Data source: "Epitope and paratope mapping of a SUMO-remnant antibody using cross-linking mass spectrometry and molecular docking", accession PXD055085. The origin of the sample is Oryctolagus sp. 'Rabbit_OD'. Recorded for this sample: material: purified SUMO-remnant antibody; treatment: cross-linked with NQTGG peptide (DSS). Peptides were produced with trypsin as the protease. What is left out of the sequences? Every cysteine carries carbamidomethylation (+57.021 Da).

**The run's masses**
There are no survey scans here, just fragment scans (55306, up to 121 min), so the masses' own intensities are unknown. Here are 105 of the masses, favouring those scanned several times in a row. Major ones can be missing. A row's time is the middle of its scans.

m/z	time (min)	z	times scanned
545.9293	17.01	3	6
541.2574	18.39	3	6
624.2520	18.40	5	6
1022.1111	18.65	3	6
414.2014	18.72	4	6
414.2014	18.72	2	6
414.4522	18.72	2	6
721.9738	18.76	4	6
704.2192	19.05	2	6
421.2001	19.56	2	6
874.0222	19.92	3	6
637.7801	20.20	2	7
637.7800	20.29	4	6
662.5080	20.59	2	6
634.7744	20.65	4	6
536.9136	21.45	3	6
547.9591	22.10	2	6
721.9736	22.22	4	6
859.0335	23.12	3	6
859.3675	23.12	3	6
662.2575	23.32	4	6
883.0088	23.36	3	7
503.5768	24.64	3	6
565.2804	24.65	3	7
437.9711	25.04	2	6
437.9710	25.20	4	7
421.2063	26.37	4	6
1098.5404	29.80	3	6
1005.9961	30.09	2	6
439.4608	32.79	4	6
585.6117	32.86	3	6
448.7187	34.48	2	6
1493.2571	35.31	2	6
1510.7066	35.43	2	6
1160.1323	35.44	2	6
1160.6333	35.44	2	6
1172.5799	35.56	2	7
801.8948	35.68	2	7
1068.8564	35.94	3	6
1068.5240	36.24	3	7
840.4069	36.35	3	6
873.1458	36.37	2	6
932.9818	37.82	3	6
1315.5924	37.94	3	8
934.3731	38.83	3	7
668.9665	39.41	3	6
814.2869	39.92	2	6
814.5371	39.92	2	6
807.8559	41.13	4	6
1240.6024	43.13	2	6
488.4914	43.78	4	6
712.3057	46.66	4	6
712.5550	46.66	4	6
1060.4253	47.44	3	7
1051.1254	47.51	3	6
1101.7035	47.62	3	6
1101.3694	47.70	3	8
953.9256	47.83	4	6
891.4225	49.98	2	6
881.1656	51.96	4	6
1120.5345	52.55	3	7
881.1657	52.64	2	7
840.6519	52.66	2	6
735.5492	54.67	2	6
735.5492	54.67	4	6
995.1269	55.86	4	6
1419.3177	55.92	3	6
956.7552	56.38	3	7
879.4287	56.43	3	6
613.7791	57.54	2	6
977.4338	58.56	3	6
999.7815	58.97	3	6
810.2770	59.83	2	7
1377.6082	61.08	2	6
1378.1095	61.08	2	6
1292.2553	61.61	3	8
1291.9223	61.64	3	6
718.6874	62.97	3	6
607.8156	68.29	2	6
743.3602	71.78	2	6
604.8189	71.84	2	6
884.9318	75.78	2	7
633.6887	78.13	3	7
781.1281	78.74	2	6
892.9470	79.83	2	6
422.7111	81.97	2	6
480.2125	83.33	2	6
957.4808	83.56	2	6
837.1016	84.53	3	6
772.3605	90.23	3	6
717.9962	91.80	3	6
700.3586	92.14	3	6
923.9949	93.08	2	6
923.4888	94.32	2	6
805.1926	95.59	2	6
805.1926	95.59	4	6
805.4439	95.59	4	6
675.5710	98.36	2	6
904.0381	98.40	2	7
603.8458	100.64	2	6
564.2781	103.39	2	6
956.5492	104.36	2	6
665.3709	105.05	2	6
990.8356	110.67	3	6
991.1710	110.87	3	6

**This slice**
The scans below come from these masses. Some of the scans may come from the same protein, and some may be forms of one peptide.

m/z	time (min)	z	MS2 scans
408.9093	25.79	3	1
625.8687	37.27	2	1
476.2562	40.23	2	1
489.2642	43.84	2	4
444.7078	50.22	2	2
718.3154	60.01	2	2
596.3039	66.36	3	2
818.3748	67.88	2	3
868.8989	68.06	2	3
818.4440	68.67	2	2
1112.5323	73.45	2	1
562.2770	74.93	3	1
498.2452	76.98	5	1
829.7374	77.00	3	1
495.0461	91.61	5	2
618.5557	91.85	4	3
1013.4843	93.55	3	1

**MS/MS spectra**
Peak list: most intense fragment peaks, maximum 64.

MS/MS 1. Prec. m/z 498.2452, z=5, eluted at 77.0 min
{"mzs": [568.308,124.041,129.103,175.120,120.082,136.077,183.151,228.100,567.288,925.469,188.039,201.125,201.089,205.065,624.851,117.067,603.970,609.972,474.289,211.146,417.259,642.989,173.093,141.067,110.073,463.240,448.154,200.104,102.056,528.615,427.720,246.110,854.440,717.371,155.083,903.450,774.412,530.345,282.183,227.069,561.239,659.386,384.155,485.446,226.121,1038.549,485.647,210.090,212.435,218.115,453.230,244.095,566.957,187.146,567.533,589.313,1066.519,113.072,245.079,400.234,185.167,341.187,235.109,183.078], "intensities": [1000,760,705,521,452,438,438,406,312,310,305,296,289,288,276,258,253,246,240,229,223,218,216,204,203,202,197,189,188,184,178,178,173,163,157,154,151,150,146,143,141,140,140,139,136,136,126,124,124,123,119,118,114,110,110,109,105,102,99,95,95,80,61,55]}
Candidate: GM[Oxidation]QDLVEDFKNKYEDEINKR
Match probability: 99%
Assigned peaks: 175.120 -> y1+ | 417.259 -> y3+ | 530.345 -> y4+ | 659.386 -> y5+ | 774.412 -> y6+ | 903.450 -> y7+ | 1066.519 -> y8+ | 528.615 -> y12+++ | 566.957 -> y13+++ | 609.972 -> y14+++ | 642.989 -> y15+++ | 205.065 -> b2+ | 448.154 -> b4+ | 561.239 -> b5+ | 400.234 -> y3-NH3+ | 141.067 -> b2-CH4SO+ | 384.155 -> b4-CH4SO+ | 485.446 -> precursor-CH4SO^5 | 102.056 -> Imm-E | 120.082 -> Imm-F | 136.077 -> Imm-Y | 485.647 -> precursor-CH4SO^5 isotope

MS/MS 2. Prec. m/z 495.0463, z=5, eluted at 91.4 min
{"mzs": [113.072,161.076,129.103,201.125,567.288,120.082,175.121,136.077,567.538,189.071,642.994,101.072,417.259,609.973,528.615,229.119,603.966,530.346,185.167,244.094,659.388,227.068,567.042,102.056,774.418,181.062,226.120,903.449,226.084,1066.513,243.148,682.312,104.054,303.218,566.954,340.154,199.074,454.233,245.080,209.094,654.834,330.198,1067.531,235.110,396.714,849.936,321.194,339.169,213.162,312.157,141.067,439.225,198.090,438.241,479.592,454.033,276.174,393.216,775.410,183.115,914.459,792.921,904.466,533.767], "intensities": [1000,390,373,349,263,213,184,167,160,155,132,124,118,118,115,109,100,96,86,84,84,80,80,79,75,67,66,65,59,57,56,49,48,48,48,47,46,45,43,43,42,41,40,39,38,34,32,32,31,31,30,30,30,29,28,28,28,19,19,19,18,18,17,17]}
Relative to scan 1, this peptide measures about 15.99 Da lighter. Recurring here: that scan's y5+, y6+, y7+, y8+, y12+++, y13+++, y14+++ and y15+++. Moved by the same mass: that scan's b2+ to 189.071.
Candidate: GMQDLVEDFKNKYEDEINKR
Match probability: 99%
Assigned peaks: 175.121 -> y1+ | 303.218 -> y2+ | 417.259 -> y3+ | 530.346 -> y4+ | 659.388 -> y5+ | 330.198 -> y5++ | 774.418 -> y6+ | 903.449 -> y7+ | 1066.513 -> y8+ | 533.767 -> y8++ | 654.834 -> y10++ | 479.592 -> y11+++ | 528.615 -> y12+++ | 849.936 -> y13++ | 566.954 -> y13+++ | 914.459 -> y14++ | 609.973 -> y14+++ | 642.994 -> y15+++ | 189.071 -> b2+ | 321.194 -> y5-H2O++ | 161.076 -> a2+ | 101.072 -> Imm-Q | 102.056 -> Imm-E | 104.054 -> Imm-M | 120.082 -> Imm-F | 136.077 -> Imm-Y

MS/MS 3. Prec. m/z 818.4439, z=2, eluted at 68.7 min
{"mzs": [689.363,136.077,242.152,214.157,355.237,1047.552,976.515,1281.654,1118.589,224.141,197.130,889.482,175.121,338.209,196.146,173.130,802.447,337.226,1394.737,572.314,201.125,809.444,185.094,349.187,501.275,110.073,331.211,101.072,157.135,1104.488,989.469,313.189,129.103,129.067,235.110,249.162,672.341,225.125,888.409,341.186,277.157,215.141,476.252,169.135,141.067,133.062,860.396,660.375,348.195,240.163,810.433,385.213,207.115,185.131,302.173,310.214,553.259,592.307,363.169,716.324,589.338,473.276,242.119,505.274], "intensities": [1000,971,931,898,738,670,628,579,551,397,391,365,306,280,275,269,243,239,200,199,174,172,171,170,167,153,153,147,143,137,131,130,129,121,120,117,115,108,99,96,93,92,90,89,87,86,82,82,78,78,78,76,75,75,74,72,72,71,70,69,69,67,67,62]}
Candidate: none found

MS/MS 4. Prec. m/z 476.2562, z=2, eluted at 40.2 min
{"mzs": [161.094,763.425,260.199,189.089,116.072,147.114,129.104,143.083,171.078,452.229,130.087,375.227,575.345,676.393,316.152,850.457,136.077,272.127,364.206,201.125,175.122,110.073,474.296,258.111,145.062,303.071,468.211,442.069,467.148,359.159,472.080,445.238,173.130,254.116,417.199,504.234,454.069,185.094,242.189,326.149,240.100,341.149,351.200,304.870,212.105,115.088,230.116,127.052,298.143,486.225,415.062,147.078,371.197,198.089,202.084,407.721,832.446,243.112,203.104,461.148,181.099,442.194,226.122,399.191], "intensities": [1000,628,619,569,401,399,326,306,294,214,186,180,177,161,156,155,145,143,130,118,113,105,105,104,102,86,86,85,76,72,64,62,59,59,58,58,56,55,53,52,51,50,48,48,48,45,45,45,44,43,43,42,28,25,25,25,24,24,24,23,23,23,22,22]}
Candidate: TSSTTVDLK
Match probability: 99%
Assigned peaks: 147.114 -> y1+ | 260.199 -> y2+ | 375.227 -> y3+ | 474.296 -> y4+ | 575.345 -> y5+ | 676.393 -> y6+ | 763.425 -> y7+ | 850.457 -> y8+ | 189.089 -> b2+ | 129.104 -> y1-H2O+ | 130.087 -> y1-NH3+ | 242.189 -> y2-H2O+ | 832.446 -> y8-H2O+ | 171.078 -> b2-H2O+ | 258.111 -> b3-H2O+ | 359.159 -> b4-H2O+ | 161.094 -> a2+ | 173.130 -> int(TV-CO) | 185.094 -> int(TT-H2O) | 201.125 -> int(TV) | 203.104 -> int(TT) | 298.143 -> int(TVD-H2O) | 316.152 -> int(TVD) | 417.199 -> int(TTVD)

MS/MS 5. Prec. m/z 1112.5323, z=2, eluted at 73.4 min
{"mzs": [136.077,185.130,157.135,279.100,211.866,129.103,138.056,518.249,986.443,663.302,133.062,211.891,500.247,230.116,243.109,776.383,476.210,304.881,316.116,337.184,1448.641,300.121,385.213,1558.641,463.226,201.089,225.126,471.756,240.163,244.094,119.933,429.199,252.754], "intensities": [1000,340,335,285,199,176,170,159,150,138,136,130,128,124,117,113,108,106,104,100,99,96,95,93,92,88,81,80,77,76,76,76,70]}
Candidate: ALYDAELSQM[Oxidation]QTHISDTSVV
Match probability: 60%
Competing matches: other [40%]
Assigned peaks: 1448.641 -> y13+ | 185.130 -> b2+ | 463.226 -> b4+ | 663.302 -> b6+ | 776.383 -> b7+ | 157.135 -> a2+ | 201.089 -> int(AE) | 230.116 -> int(QT) | 279.100 -> int(YD) | 316.116 -> int(DAE) | 429.199 -> int(DAEL) | 136.077 -> Imm-Y

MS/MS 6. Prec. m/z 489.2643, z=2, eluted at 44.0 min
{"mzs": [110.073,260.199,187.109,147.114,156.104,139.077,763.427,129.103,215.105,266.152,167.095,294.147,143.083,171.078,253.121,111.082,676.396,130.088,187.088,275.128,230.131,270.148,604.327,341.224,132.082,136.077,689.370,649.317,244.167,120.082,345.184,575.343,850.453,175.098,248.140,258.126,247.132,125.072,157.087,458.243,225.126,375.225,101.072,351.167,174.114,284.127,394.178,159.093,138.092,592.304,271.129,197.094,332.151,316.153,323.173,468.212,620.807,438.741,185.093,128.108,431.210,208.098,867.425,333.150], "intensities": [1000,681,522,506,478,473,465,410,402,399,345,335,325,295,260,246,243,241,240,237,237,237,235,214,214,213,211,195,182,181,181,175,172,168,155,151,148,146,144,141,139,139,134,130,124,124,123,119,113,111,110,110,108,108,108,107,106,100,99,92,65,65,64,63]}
Against scan 4, this peptide measures about 26.02 Da heavier. Recurring here: scan 4's y1+, y2+, y3+, y5+, y6+, y7+ and y8+. Shifted by that mass: that scan's b2+ to 215.105.
Candidate: [Delta:H(2)C(2)]-TSSTTVDLK
Match probability: 85%
Competing matches: other [15%]
Assigned peaks: 147.114 -> y1+ | 260.199 -> y2+ | 375.225 -> y3+ | 575.343 -> y5+ | 676.396 -> y6+ | 763.427 -> y7+ | 850.453 -> y8+ | 215.105 -> b2+ | 129.103 -> y1-H2O+ | 130.088 -> y1-NH3+ | 197.094 -> b2-H2O+ | 284.127 -> b3-H2O+ | 187.109 -> a2+ | 316.153 -> int(TVD)

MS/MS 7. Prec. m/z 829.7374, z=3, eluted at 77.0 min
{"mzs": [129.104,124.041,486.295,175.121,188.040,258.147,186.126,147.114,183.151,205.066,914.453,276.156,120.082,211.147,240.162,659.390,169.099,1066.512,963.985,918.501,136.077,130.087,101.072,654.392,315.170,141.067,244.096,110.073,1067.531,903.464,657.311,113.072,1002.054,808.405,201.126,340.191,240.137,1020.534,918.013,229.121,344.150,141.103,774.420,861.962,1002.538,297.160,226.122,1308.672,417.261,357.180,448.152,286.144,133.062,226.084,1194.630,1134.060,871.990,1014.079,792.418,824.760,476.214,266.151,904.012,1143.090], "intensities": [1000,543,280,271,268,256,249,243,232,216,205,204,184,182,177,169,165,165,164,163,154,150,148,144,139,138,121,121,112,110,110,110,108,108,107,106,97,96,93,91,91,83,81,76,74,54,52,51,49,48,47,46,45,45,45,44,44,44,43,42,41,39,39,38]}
The same neutral mass as scan 1, at another charge and at about the same time. The peaks in common include scan 1's b2+, b4+, y1+, y3+, y5+, y6+, y7+ and y8+.
Candidate: GM[Oxidation]QDLVEDFKNKYEDEINKR
Match probability: 99%
Assigned peaks: 175.121 -> y1+ | 417.261 -> y3+ | 659.390 -> y5+ | 774.420 -> y6+ | 903.464 -> y7+ | 1066.512 -> y8+ | 1194.630 -> y9+ | 1308.672 -> y10+ | 792.418 -> y12++ | 914.453 -> y14++ | 963.985 -> y15++ | 1020.534 -> y16++ | 205.066 -> b2+ | 448.152 -> b4+ | 141.067 -> b2-CH4SO+ | 808.405 -> precursor-CH4SO+++ | 344.150 -> int(VED) | 357.180 -> int(QDL) | 101.072 -> Imm-Q | 120.082 -> Imm-F | 136.077 -> Imm-Y

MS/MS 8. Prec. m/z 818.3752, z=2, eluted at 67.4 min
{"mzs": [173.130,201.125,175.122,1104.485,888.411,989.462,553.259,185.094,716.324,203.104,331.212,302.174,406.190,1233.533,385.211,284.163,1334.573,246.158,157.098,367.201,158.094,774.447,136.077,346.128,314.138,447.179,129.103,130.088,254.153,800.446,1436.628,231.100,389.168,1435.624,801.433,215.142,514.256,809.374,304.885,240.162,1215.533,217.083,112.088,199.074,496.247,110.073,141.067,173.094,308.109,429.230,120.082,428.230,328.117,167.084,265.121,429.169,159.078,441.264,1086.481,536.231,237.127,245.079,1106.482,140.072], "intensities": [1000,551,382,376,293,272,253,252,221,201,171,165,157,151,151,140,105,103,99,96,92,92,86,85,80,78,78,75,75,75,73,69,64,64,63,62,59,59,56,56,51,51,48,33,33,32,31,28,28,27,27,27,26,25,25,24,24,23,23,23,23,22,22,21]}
Candidate: SLTTEDTATYFCAR
Match probability: 99%
Assigned peaks: 175.122 -> y1+ | 246.158 -> y2+ | 406.190 -> y3+ | 553.259 -> y4+ | 716.324 -> y5+ | 888.411 -> y7+ | 989.462 -> y8+ | 1104.485 -> y9+ | 1233.533 -> y10+ | 1334.573 -> y11+ | 1435.624 -> y12+ | 201.125 -> b2+ | 302.174 -> b3+ | 158.094 -> y1-NH3+ | 536.231 -> y4-NH3+ | 1086.481 -> y9-H2O+ | 284.163 -> b3-H2O+ | 385.211 -> b4-H2O+ | 514.256 -> b5-H2O+ | 173.130 -> a2+ | 809.374 -> precursor-H2O++ | 173.094 -> int(TA) | 185.094 -> int(TT-H2O) | 199.074 -> int(DT-H2O) | 203.104 -> int(TT) | 215.142 -> int(LT) | 217.083 -> int(DT) | 231.100 -> int(TE) | 237.127 -> int(TY-CO) | 245.079 -> int(ED) | 265.121 -> int(TY) | 308.109 -> int(FC) | 328.117 -> int(TED-H2O) | 346.128 -> int(TED) | 389.168 -> int(DTAT) | 447.179 -> int(TTED) | 112.088 -> Imm-R-NH3 | 120.082 -> Imm-F | 136.077 -> Imm-Y | 1436.628 -> y12+ isotope

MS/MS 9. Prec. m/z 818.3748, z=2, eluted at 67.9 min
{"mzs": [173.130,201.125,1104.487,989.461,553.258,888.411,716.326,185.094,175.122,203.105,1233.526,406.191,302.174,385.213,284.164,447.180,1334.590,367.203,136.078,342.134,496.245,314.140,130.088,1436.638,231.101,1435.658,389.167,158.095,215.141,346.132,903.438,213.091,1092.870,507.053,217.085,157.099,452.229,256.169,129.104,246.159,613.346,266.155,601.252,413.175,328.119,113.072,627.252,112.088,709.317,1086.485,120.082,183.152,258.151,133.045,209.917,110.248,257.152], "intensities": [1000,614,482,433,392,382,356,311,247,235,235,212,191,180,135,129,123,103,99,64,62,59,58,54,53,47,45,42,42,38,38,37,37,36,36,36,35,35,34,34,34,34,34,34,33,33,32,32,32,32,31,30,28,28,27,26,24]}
Same precursor as scan 8. The peaks in common include that scan's y3+, y4+, y5+, y7+, y8+, y9+, y10+ and y11+.
Candidate: SLTTEDTATYFCAR
Match probability: 99%
Assigned peaks: 175.122 -> y1+ | 246.159 -> y2+ | 406.191 -> y3+ | 553.258 -> y4+ | 716.326 -> y5+ | 888.411 -> y7+ | 989.461 -> y8+ | 1104.487 -> y9+ | 1233.526 -> y10+ | 1334.590 -> y11+ | 201.125 -> b2+ | 302.174 -> b3+ | 158.095 -> y1-NH3+ | 389.167 -> y3-NH3+ | 1086.485 -> y9-H2O+ | 709.317 -> y12-H2O++ | 284.164 -> b3-H2O+ | 385.213 -> b4-H2O+ | 173.130 -> a2+ | 185.094 -> int(TT-H2O) | 203.105 -> int(TT) | 213.091 -> int(TE-H2O) | 215.141 -> int(LT) | 217.085 -> int(DT) | 231.101 -> int(TE) | 447.180 -> int(TTED) | 112.088 -> Imm-R-NH3 | 120.082 -> Imm-F | 133.045 -> Imm-C(cam) | 136.078 -> Imm-Y

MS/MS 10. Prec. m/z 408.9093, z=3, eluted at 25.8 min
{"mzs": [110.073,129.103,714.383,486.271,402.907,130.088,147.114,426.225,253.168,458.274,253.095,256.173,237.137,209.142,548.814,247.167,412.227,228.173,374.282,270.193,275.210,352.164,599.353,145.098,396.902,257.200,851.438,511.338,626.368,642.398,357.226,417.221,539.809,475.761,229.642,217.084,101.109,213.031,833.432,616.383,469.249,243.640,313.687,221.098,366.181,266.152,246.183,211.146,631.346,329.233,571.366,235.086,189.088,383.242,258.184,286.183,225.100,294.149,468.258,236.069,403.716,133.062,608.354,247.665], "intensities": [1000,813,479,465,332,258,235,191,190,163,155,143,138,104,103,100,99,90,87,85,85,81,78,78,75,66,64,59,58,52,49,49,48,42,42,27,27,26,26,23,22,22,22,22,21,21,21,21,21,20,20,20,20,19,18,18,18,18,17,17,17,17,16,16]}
Candidate: LRSEIDHVKK
Match probability: 99%
Assigned peaks: 147.114 -> y1+ | 275.210 -> y2+ | 374.282 -> y3+ | 511.338 -> y4+ | 256.173 -> y4++ | 626.368 -> y5+ | 313.687 -> y5++ | 270.193 -> b2+ | 357.226 -> b3+ | 486.271 -> b4+ | 243.640 -> b4++ | 599.353 -> b5+ | 714.383 -> b6+ | 851.438 -> b7+ | 426.225 -> b7++ | 475.761 -> b8++ | 539.809 -> b9++ | 129.103 -> y1-H2O+ | 130.088 -> y1-NH3+ | 257.200 -> y2-H2O+ | 258.184 -> y2-NH3+ | 608.354 -> y5-H2O+ | 253.168 -> b2-NH3+ | 468.258 -> b4-H2O+ | 469.249 -> b4-NH3+ | 833.432 -> b7-H2O+ | 417.221 -> b7-H2O++ | 329.233 -> a3+ | 458.274 -> a4+ | 402.907 -> precursor-H2O+++ | 189.088 -> int(SE-CO) | 209.142 -> int(HV-CO) | 217.084 -> int(SE) | 225.100 -> int(DH-CO) | 228.173 -> int(VK) | 237.137 -> int(HV) | 253.095 -> int(DH) | 352.164 -> int(DHV) | 366.181 -> int(IDH) | 101.109 -> Imm-K | 110.073 -> Imm-H

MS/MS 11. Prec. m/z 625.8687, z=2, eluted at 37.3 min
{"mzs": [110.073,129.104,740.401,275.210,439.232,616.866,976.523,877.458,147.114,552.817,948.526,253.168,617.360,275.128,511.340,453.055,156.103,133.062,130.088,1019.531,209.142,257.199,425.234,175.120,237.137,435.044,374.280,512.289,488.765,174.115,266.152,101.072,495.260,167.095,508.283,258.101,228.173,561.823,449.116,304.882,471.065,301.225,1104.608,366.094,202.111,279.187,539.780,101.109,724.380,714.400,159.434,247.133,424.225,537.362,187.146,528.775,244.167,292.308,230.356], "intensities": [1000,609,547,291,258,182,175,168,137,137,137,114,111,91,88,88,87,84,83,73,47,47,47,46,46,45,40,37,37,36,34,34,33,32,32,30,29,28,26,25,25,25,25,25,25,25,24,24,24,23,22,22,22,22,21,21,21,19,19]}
Against scan 10, the neutral mass is about 26.02 Da heavier. The peaks in common include that scan's y1+, y2+, y3+ and y4+. Moved by the same mass, divided by the ion's charge: that scan's b4+ to 512.289, b6+ to 740.401, b7+ to 877.458, b7++ to 439.232, b8++ to 488.765.
Candidate: [Delta:H(2)C(2)]-LRSEIDHVKK
Match probability: 80%
Competing matches: other [20%]
Assigned peaks: 147.114 -> y1+ | 275.210 -> y2+ | 374.280 -> y3+ | 511.340 -> y4+ | 512.289 -> b4+ | 740.401 -> b6+ | 877.458 -> b7+ | 439.232 -> b7++ | 976.523 -> b8+ | 488.765 -> b8++ | 1104.608 -> b9+ | 552.817 -> b9++ | 129.104 -> y1-H2O+ | 130.088 -> y1-NH3+ | 257.199 -> y2-H2O+ | 279.187 -> b2-NH3+ | 495.260 -> b4-NH3+ | 616.866 -> precursor-H2O++ | 617.360 -> precursor-NH3++ | 209.142 -> int(HV-CO) | 228.173 -> int(VK) | 237.137 -> int(HV) | 101.109 -> Imm-K | 110.073 -> Imm-H

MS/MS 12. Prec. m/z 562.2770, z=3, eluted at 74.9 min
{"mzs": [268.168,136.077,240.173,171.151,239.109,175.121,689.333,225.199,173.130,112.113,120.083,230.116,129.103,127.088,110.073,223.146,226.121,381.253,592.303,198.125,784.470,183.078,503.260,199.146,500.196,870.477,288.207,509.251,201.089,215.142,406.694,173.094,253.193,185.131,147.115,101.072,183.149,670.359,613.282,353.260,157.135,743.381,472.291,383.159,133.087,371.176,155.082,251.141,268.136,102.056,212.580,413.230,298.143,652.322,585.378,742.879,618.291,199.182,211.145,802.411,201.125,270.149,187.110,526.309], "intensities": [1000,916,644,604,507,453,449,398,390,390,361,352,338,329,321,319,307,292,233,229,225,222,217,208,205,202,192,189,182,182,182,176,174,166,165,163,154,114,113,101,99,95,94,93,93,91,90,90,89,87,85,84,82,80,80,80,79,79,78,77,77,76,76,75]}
Candidate: [Delta:H(2)C(2)]-QCANLQAAIADAEQR
Match probability: 40%
Competing matches: other [60%]
Assigned peaks: 175.121 -> y1+ | 503.260 -> y4+ | 618.291 -> y5+ | 689.333 -> y6+ | 802.411 -> y7+ | 155.082 -> b1+ | 500.196 -> b4+ | 613.282 -> b5+ | 127.088 -> a1+ | 101.072 -> Imm-Q | 102.056 -> Imm-E

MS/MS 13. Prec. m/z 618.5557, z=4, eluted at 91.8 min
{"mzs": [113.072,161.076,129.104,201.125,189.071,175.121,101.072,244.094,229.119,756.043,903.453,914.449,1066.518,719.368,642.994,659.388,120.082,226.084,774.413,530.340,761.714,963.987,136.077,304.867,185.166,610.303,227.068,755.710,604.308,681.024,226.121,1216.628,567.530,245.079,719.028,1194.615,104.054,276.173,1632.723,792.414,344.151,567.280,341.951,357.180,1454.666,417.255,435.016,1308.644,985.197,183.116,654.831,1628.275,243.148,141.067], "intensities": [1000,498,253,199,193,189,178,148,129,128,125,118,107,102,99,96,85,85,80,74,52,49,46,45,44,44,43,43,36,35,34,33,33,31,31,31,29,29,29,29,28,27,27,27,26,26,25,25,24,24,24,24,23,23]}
Same neutral mass as scan 2, in a different charge state and at about the same time. Recurring here: that scan's y4+, y5+, y6+, y7+, y8+, y10++, y14++ and y15+++.
Candidate: GMQDLVEDFKNKYEDEINKR
Match probability: 99%
Assigned peaks: 175.121 -> y1+ | 417.255 -> y3+ | 530.340 -> y4+ | 659.388 -> y5+ | 774.413 -> y6+ | 903.453 -> y7+ | 1066.518 -> y8+ | 1194.615 -> y9+ | 1308.644 -> y10+ | 654.831 -> y10++ | 792.414 -> y12++ | 914.449 -> y14++ | 963.987 -> y15++ | 642.994 -> y15+++ | 719.028 -> y17+++ | 761.714 -> y18+++ | 189.071 -> b2+ | 161.076 -> a2+ | 201.125 -> int(DL-CO) | 227.068 -> int(ED-H2O) | 229.119 -> int(DL) | 244.094 -> int(QD) | 245.079 -> int(ED) | 276.173 -> int(FK) | 357.180 -> int(QDL) | 101.072 -> Imm-Q | 104.054 -> Imm-M | 120.082 -> Imm-F | 136.077 -> Imm-Y

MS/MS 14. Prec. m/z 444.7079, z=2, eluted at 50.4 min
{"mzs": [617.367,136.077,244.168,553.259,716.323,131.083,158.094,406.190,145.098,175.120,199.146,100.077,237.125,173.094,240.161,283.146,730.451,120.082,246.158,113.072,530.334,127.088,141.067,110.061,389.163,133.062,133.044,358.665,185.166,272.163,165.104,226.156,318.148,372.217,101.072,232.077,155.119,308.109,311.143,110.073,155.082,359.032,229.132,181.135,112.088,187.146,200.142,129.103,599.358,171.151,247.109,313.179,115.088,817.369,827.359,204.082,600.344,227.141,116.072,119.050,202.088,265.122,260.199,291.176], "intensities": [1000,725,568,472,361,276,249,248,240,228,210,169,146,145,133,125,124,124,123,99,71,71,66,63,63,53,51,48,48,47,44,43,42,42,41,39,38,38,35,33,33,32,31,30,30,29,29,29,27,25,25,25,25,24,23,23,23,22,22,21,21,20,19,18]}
Compared with scan 9, this peptide measures about 747.33 Da lighter. Recurring here: scan 9's y1+, y2+, y3+, y4+ and y5+.
Candidate: ATYFCAR
Match probability: 99%
Assigned peaks: 175.120 -> y1+ | 246.158 -> y2+ | 406.190 -> y3+ | 553.259 -> y4+ | 716.323 -> y5+ | 358.665 -> y5++ | 817.369 -> y6+ | 173.094 -> b2+ | 158.094 -> y1-NH3+ | 229.132 -> y2-NH3+ | 389.163 -> y3-NH3+ | 155.082 -> b2-H2O+ | 318.148 -> b3-H2O+ | 145.098 -> a2+ | 204.082 -> int(CA-CO) | 232.077 -> int(CA) | 237.125 -> int(TY-CO) | 247.109 -> int(TY-H2O) | 265.122 -> int(TY) | 283.146 -> int(YF-CO) | 308.109 -> int(FC) | 311.143 -> int(YF) | 112.088 -> Imm-R-NH3 | 120.082 -> Imm-F | 133.044 -> Imm-C(cam) | 136.077 -> Imm-Y

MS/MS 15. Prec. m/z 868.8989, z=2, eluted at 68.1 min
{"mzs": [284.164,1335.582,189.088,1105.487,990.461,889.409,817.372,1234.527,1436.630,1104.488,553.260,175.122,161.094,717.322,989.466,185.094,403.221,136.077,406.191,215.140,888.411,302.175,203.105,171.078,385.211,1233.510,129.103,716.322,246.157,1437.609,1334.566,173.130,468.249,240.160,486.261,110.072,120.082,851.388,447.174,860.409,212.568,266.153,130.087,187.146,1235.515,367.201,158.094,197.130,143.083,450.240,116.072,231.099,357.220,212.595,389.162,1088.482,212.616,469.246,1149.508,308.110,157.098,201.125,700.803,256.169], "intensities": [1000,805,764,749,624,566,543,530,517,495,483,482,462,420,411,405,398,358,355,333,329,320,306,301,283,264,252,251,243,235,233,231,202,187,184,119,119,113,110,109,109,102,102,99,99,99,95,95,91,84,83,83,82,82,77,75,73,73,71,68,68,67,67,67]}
Compared with scan 8, this peptide measures about 101.05 Da heavier. Recurring here: that scan's y3+, y4+, y5+, y7+, y8+, y9+, y10+ and y11+. Shifted by that mass: scan 8's b2+ to 302.175 (b3+ here), b3+ to 403.221 (b4+ here).
Candidate: TSLTTEDTATYFCAR
Match probability: 99%
Assigned peaks: 175.122 -> y1+ | 246.157 -> y2+ | 406.191 -> y3+ | 553.260 -> y4+ | 716.322 -> y5+ | 817.372 -> y6+ | 888.411 -> y7+ | 989.466 -> y8+ | 1104.488 -> y9+ | 1233.510 -> y10+ | 1334.566 -> y11+ | 189.088 -> b2+ | 302.175 -> b3+ | 403.221 -> b4+ | 158.094 -> y1-NH3+ | 389.162 -> y3-NH3+ | 171.078 -> b2-H2O+ | 284.164 -> b3-H2O+ | 385.211 -> b4-H2O+ | 486.261 -> b5-H2O+ | 161.094 -> a2+ | 173.130 -> int(SL-CO) | 185.094 -> int(TT-H2O) | 187.146 -> int(LT-CO) | 197.130 -> int(LT-H2O) | 201.125 -> int(SL) | 203.105 -> int(TT) | 215.140 -> int(LT) | 231.099 -> int(TE) | 308.110 -> int(FC) | 447.174 -> int(TTED) | 120.082 -> Imm-F | 136.077 -> Imm-Y

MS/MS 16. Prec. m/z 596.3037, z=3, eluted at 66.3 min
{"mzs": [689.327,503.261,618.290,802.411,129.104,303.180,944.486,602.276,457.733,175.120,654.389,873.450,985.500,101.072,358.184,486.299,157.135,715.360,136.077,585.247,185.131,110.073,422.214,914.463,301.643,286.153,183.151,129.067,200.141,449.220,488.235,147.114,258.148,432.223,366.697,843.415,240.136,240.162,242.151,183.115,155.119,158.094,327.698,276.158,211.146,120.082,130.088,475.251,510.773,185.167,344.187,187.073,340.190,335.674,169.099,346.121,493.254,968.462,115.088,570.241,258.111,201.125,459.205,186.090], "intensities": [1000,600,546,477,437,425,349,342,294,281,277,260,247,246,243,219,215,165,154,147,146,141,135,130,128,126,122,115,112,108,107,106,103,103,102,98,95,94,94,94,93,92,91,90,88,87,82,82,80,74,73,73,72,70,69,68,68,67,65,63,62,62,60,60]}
Candidate: KQCANLQAAIADAEQR
Match probability: 99%
Assigned peaks: 175.120 -> y1+ | 303.180 -> y2+ | 432.223 -> y3+ | 503.261 -> y4+ | 618.290 -> y5+ | 689.327 -> y6+ | 802.411 -> y7+ | 873.450 -> y8+ | 944.486 -> y9+ | 488.235 -> b4+ | 602.276 -> b5+ | 301.643 -> b5++ | 715.360 -> b6+ | 358.184 -> b6++ | 843.415 -> b7+ | 422.214 -> b7++ | 914.463 -> b8+ | 457.733 -> b8++ | 985.500 -> b9+ | 493.254 -> b9++ | 158.094 -> y1-NH3+ | 286.153 -> y2-NH3+ | 240.136 -> b2-NH3+ | 120.082 -> b2-H2O++ | 585.247 -> b5-NH3+ | 449.220 -> b8-NH3++ | 968.462 -> b9-NH3+ | 157.135 -> int(AI-CO) | 185.131 -> int(AI) | 186.090 -> int(AN) | 187.073 -> int(AD) | 242.151 -> int(LQ) | 258.111 -> int(EQ) | 346.121 -> int(CAN) | 459.205 -> int(CANL) | 101.072 -> Imm-Q

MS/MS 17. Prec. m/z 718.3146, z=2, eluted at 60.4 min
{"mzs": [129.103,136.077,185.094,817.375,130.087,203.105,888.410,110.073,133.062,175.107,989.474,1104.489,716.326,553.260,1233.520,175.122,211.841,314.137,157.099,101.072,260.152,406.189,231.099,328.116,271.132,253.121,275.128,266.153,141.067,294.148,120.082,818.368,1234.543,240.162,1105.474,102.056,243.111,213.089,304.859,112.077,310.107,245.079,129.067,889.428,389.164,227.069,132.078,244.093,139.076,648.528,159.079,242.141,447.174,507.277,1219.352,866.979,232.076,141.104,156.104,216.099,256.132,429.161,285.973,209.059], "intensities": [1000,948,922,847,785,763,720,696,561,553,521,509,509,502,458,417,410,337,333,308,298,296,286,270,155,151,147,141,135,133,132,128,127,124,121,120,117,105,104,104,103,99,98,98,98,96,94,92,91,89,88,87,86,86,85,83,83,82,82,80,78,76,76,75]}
Relative to scan 9, this peptide measures about 200.12 Da lighter. The peaks in common include that scan's y1+, y3+, y4+, y5+, y7+, y9+ and y10+.
Candidate: TTEDTATYFCAR
Match probability: 99%
Assigned peaks: 175.122 -> y1+ | 406.189 -> y3+ | 553.260 -> y4+ | 716.326 -> y5+ | 817.375 -> y6+ | 888.410 -> y7+ | 1104.489 -> y9+ | 1233.520 -> y10+ | 203.105 -> b2+ | 447.174 -> b4+ | 389.164 -> y3-NH3+ | 185.094 -> b2-H2O+ | 314.137 -> b3-H2O+ | 429.161 -> b4-H2O+ | 175.107 -> a2+ | 213.089 -> int(TE-H2O) | 227.069 -> int(ED-H2O) | 231.099 -> int(TE) | 232.076 -> int(CA) | 245.079 -> int(ED) | 102.056 -> Imm-E | 120.082 -> Imm-F | 136.077 -> Imm-Y

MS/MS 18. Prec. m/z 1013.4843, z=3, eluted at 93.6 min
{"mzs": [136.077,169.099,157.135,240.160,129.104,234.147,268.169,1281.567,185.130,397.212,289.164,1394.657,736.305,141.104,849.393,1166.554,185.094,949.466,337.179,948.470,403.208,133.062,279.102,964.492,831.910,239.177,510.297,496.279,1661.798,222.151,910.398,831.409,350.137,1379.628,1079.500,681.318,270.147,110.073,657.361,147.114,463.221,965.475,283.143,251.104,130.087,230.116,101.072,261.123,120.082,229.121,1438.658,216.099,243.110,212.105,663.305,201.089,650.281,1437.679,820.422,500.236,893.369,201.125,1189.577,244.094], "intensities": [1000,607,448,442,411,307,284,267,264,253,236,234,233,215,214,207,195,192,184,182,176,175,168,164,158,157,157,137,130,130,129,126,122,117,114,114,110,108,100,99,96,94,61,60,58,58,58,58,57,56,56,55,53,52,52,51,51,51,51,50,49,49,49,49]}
Candidate: ALYDAELSQMQTHISDTSVVLSMDNNR
Match probability: 90%
Assigned peaks: 289.164 -> y2+ | 403.208 -> y3+ | 736.305 -> y6+ | 849.393 -> y7+ | 948.470 -> y8+ | 1437.679 -> y13+ | 185.130 -> b2+ | 463.221 -> b4+ | 663.305 -> b6+ | 251.104 -> y4-NH3++ | 1079.500 -> y19-H2O++ | 157.135 -> a2+ | 350.137 -> int(YDA) | 101.072 -> Imm-Q | 110.073 -> Imm-H | 136.077 -> Imm-Y | 949.466 -> y8+ isotope

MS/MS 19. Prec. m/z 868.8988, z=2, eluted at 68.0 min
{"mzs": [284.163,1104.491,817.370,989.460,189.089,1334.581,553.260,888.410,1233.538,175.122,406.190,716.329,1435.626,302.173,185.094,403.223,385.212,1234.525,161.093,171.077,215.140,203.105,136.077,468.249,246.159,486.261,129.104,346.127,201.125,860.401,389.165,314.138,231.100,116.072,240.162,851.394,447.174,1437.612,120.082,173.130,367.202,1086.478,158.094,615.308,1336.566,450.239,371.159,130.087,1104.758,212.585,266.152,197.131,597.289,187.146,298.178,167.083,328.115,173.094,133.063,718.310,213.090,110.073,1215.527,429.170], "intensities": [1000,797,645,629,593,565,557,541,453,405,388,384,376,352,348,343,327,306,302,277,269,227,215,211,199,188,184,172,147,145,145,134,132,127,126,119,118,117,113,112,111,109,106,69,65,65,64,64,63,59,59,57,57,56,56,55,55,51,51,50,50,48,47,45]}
The same precursor as scan 15 and at about the same time. Recurring here: that scan's y3+, y4+, y5+, y6+, y7+, y8+, y9+ and y11+.
Candidate: TSLTTEDTATYFCAR
Match probability: 99%
Assigned peaks: 175.122 -> y1+ | 246.159 -> y2+ | 406.190 -> y3+ | 553.260 -> y4+ | 716.329 -> y5+ | 817.370 -> y6+ | 888.410 -> y7+ | 989.460 -> y8+ | 1104.491 -> y9+ | 1233.538 -> y10+ | 1334.581 -> y11+ | 1435.626 -> y12+ | 718.310 -> y12++ | 189.089 -> b2+ | 302.173 -> b3+ | 403.223 -> b4+ | 158.094 -> y1-NH3+ | 389.165 -> y3-NH3+ | 1086.478 -> y9-H2O+ | 1215.527 -> y10-H2O+ | 171.077 -> b2-H2O+ | 284.163 -> b3-H2O+ | 385.212 -> b4-H2O+ | 486.261 -> b5-H2O+ | 615.308 -> b6-H2O+ | 161.093 -> a2+ | 173.094 -> int(TA) | 173.130 -> int(SL-CO) | 185.094 -> int(TT-H2O) | 187.146 -> int(LT-CO) | 197.131 -> int(LT-H2O) | 201.125 -> int(SL) | 203.105 -> int(TT) | 213.090 -> int(TE-H2O) | 215.140 -> int(LT) | 231.100 -> int(TE) | 328.115 -> int(TED-H2O) | 346.127 -> int(TED) | 447.174 -> int(TTED) | 120.082 -> Imm-F | 136.077 -> Imm-Y

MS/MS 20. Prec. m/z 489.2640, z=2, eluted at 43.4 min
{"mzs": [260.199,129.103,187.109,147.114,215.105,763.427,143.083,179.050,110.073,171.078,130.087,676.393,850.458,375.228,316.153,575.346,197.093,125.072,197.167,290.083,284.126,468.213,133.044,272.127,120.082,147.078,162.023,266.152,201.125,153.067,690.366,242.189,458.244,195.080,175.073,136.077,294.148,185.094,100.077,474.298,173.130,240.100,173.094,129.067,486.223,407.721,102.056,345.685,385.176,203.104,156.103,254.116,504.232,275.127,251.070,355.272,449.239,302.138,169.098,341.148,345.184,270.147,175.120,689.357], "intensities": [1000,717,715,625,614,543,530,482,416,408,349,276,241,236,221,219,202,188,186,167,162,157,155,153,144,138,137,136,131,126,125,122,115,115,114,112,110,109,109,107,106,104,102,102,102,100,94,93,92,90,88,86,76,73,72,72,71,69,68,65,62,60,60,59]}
Same precursor as scan 6. Recurring here: that scan's b2+, y1+, y2+, y3+, y5+, y6+, y7+ and y8+.
Candidate: [Delta:H(2)C(2)]-TSSTTVDLK
Match probability: 90%
Assigned peaks: 147.114 -> y1+ | 260.199 -> y2+ | 375.228 -> y3+ | 474.298 -> y4+ | 575.346 -> y5+ | 676.393 -> y6+ | 763.427 -> y7+ | 850.458 -> y8+ | 215.105 -> b2+ | 302.138 -> b3+ | 504.232 -> b5+ | 129.103 -> y1-H2O+ | 130.087 -> y1-NH3+ | 242.189 -> y2-H2O+ | 197.093 -> b2-H2O+ | 284.126 -> b3-H2O+ | 385.176 -> b4-H2O+ | 486.223 -> b5-H2O+ | 100.077 -> a1+ | 187.109 -> a2+ | 147.078 -> int(SS-CO) | 173.130 -> int(TV-CO) | 175.073 -> int(SS) | 185.094 -> int(TT-H2O) | 201.125 -> int(TV) | 203.104 -> int(TT) | 316.153 -> int(TVD)

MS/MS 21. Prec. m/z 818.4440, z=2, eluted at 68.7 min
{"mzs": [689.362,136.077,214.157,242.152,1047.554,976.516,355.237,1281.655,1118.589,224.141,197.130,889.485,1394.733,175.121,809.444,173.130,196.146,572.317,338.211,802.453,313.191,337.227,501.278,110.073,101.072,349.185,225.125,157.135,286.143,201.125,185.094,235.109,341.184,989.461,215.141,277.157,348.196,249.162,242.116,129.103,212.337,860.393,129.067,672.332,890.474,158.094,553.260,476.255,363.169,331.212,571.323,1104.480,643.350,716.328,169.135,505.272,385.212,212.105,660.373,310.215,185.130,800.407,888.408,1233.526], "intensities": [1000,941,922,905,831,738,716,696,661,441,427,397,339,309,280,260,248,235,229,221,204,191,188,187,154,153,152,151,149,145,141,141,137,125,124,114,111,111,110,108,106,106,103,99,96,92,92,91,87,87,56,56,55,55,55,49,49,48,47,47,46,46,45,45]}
Candidate: no reliable match

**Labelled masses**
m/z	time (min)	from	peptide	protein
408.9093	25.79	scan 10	LRSEIDHVKK	KRT6A of Homo sapiens (or a close relative), a contaminant
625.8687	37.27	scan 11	[Delta:H(2)C(2)]-LRSEIDHVKK (uncertain)	KRT6A of Homo sapiens (or a close relative), a contaminant, if the peptide is right
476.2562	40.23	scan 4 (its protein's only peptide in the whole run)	TSSTTVDLK	IgG heavy chain VDJ region (A0A1Y1B9R9) (rests on one peptide)
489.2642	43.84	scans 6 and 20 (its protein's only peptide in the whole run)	[Delta:H(2)C(2)]-TSSTTVDLK	IgG heavy chain VDJ region (A0A1Y1B9R9) (rests on one peptide)
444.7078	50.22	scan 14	ATYFCAR	IgG heavy chain VDJ region (A0A1Y1BBQ1)
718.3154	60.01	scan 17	TTEDTATYFCAR	IgG heavy chain VDJ region (A0A1Y1BBQ1)
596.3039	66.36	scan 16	KQCANLQAAIADAEQR	KRT6A of Homo sapiens (or a close relative), a contaminant
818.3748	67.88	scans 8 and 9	SLTTEDTATYFCAR	IgG heavy chain VDJ region (A0A1Y1BBQ1)
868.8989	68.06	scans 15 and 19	TSLTTEDTATYFCAR	IgG heavy chain VDJ region (A0A1Y1BBQ1)
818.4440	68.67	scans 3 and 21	unassigned	-
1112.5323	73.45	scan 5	ALYDAELSQM[Oxidation]QTHISDTSVV (uncertain)	KRT6A of Homo sapiens (or a close relative), a contaminant, if the peptide is right
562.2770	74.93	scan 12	[Delta:H(2)C(2)]-QCANLQAAIADAEQR (only a guess)	KRT6A of Homo sapiens (or a close relative), a contaminant, if the peptide is right
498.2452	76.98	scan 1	GM[Oxidation]QDLVEDFKNKYEDEINKR	KRT6A of Homo sapiens (or a close relative), a contaminant
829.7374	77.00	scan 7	GM[Oxidation]QDLVEDFKNKYEDEINKR	KRT6A of Homo sapiens (or a close relative), a contaminant
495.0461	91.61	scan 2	GMQDLVEDFKNKYEDEINKR	KRT6A of Homo sapiens (or a close relative), a contaminant
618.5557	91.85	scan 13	GMQDLVEDFKNKYEDEINKR	KRT6A of Homo sapiens (or a close relative), a contaminant
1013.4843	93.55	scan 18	ALYDAELSQMQTHISDTSVVLSMDNNR	KRT6A of Homo sapiens (or a close relative), a contaminant

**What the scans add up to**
- Scans 1, 2, 7, 10, 13, 16 and 18: 4 peptides of Keratin, type II cytoskeletal 6A (KRT6A, P02538, Homo sapiens), a common contaminant. These scans cover residues 241-260, 300-326 and 391-415 of its 564 residues. Scans 5, 11 and 12 may belong here too.
- Scans 8, 9, 14, 15, 17 and 19: 4 peptides of IgG heavy chain VDJ region (A0A1Y1BBQ1, Oryctolagus cuniculus). These scans cover residues 80-94 of its 217 residues.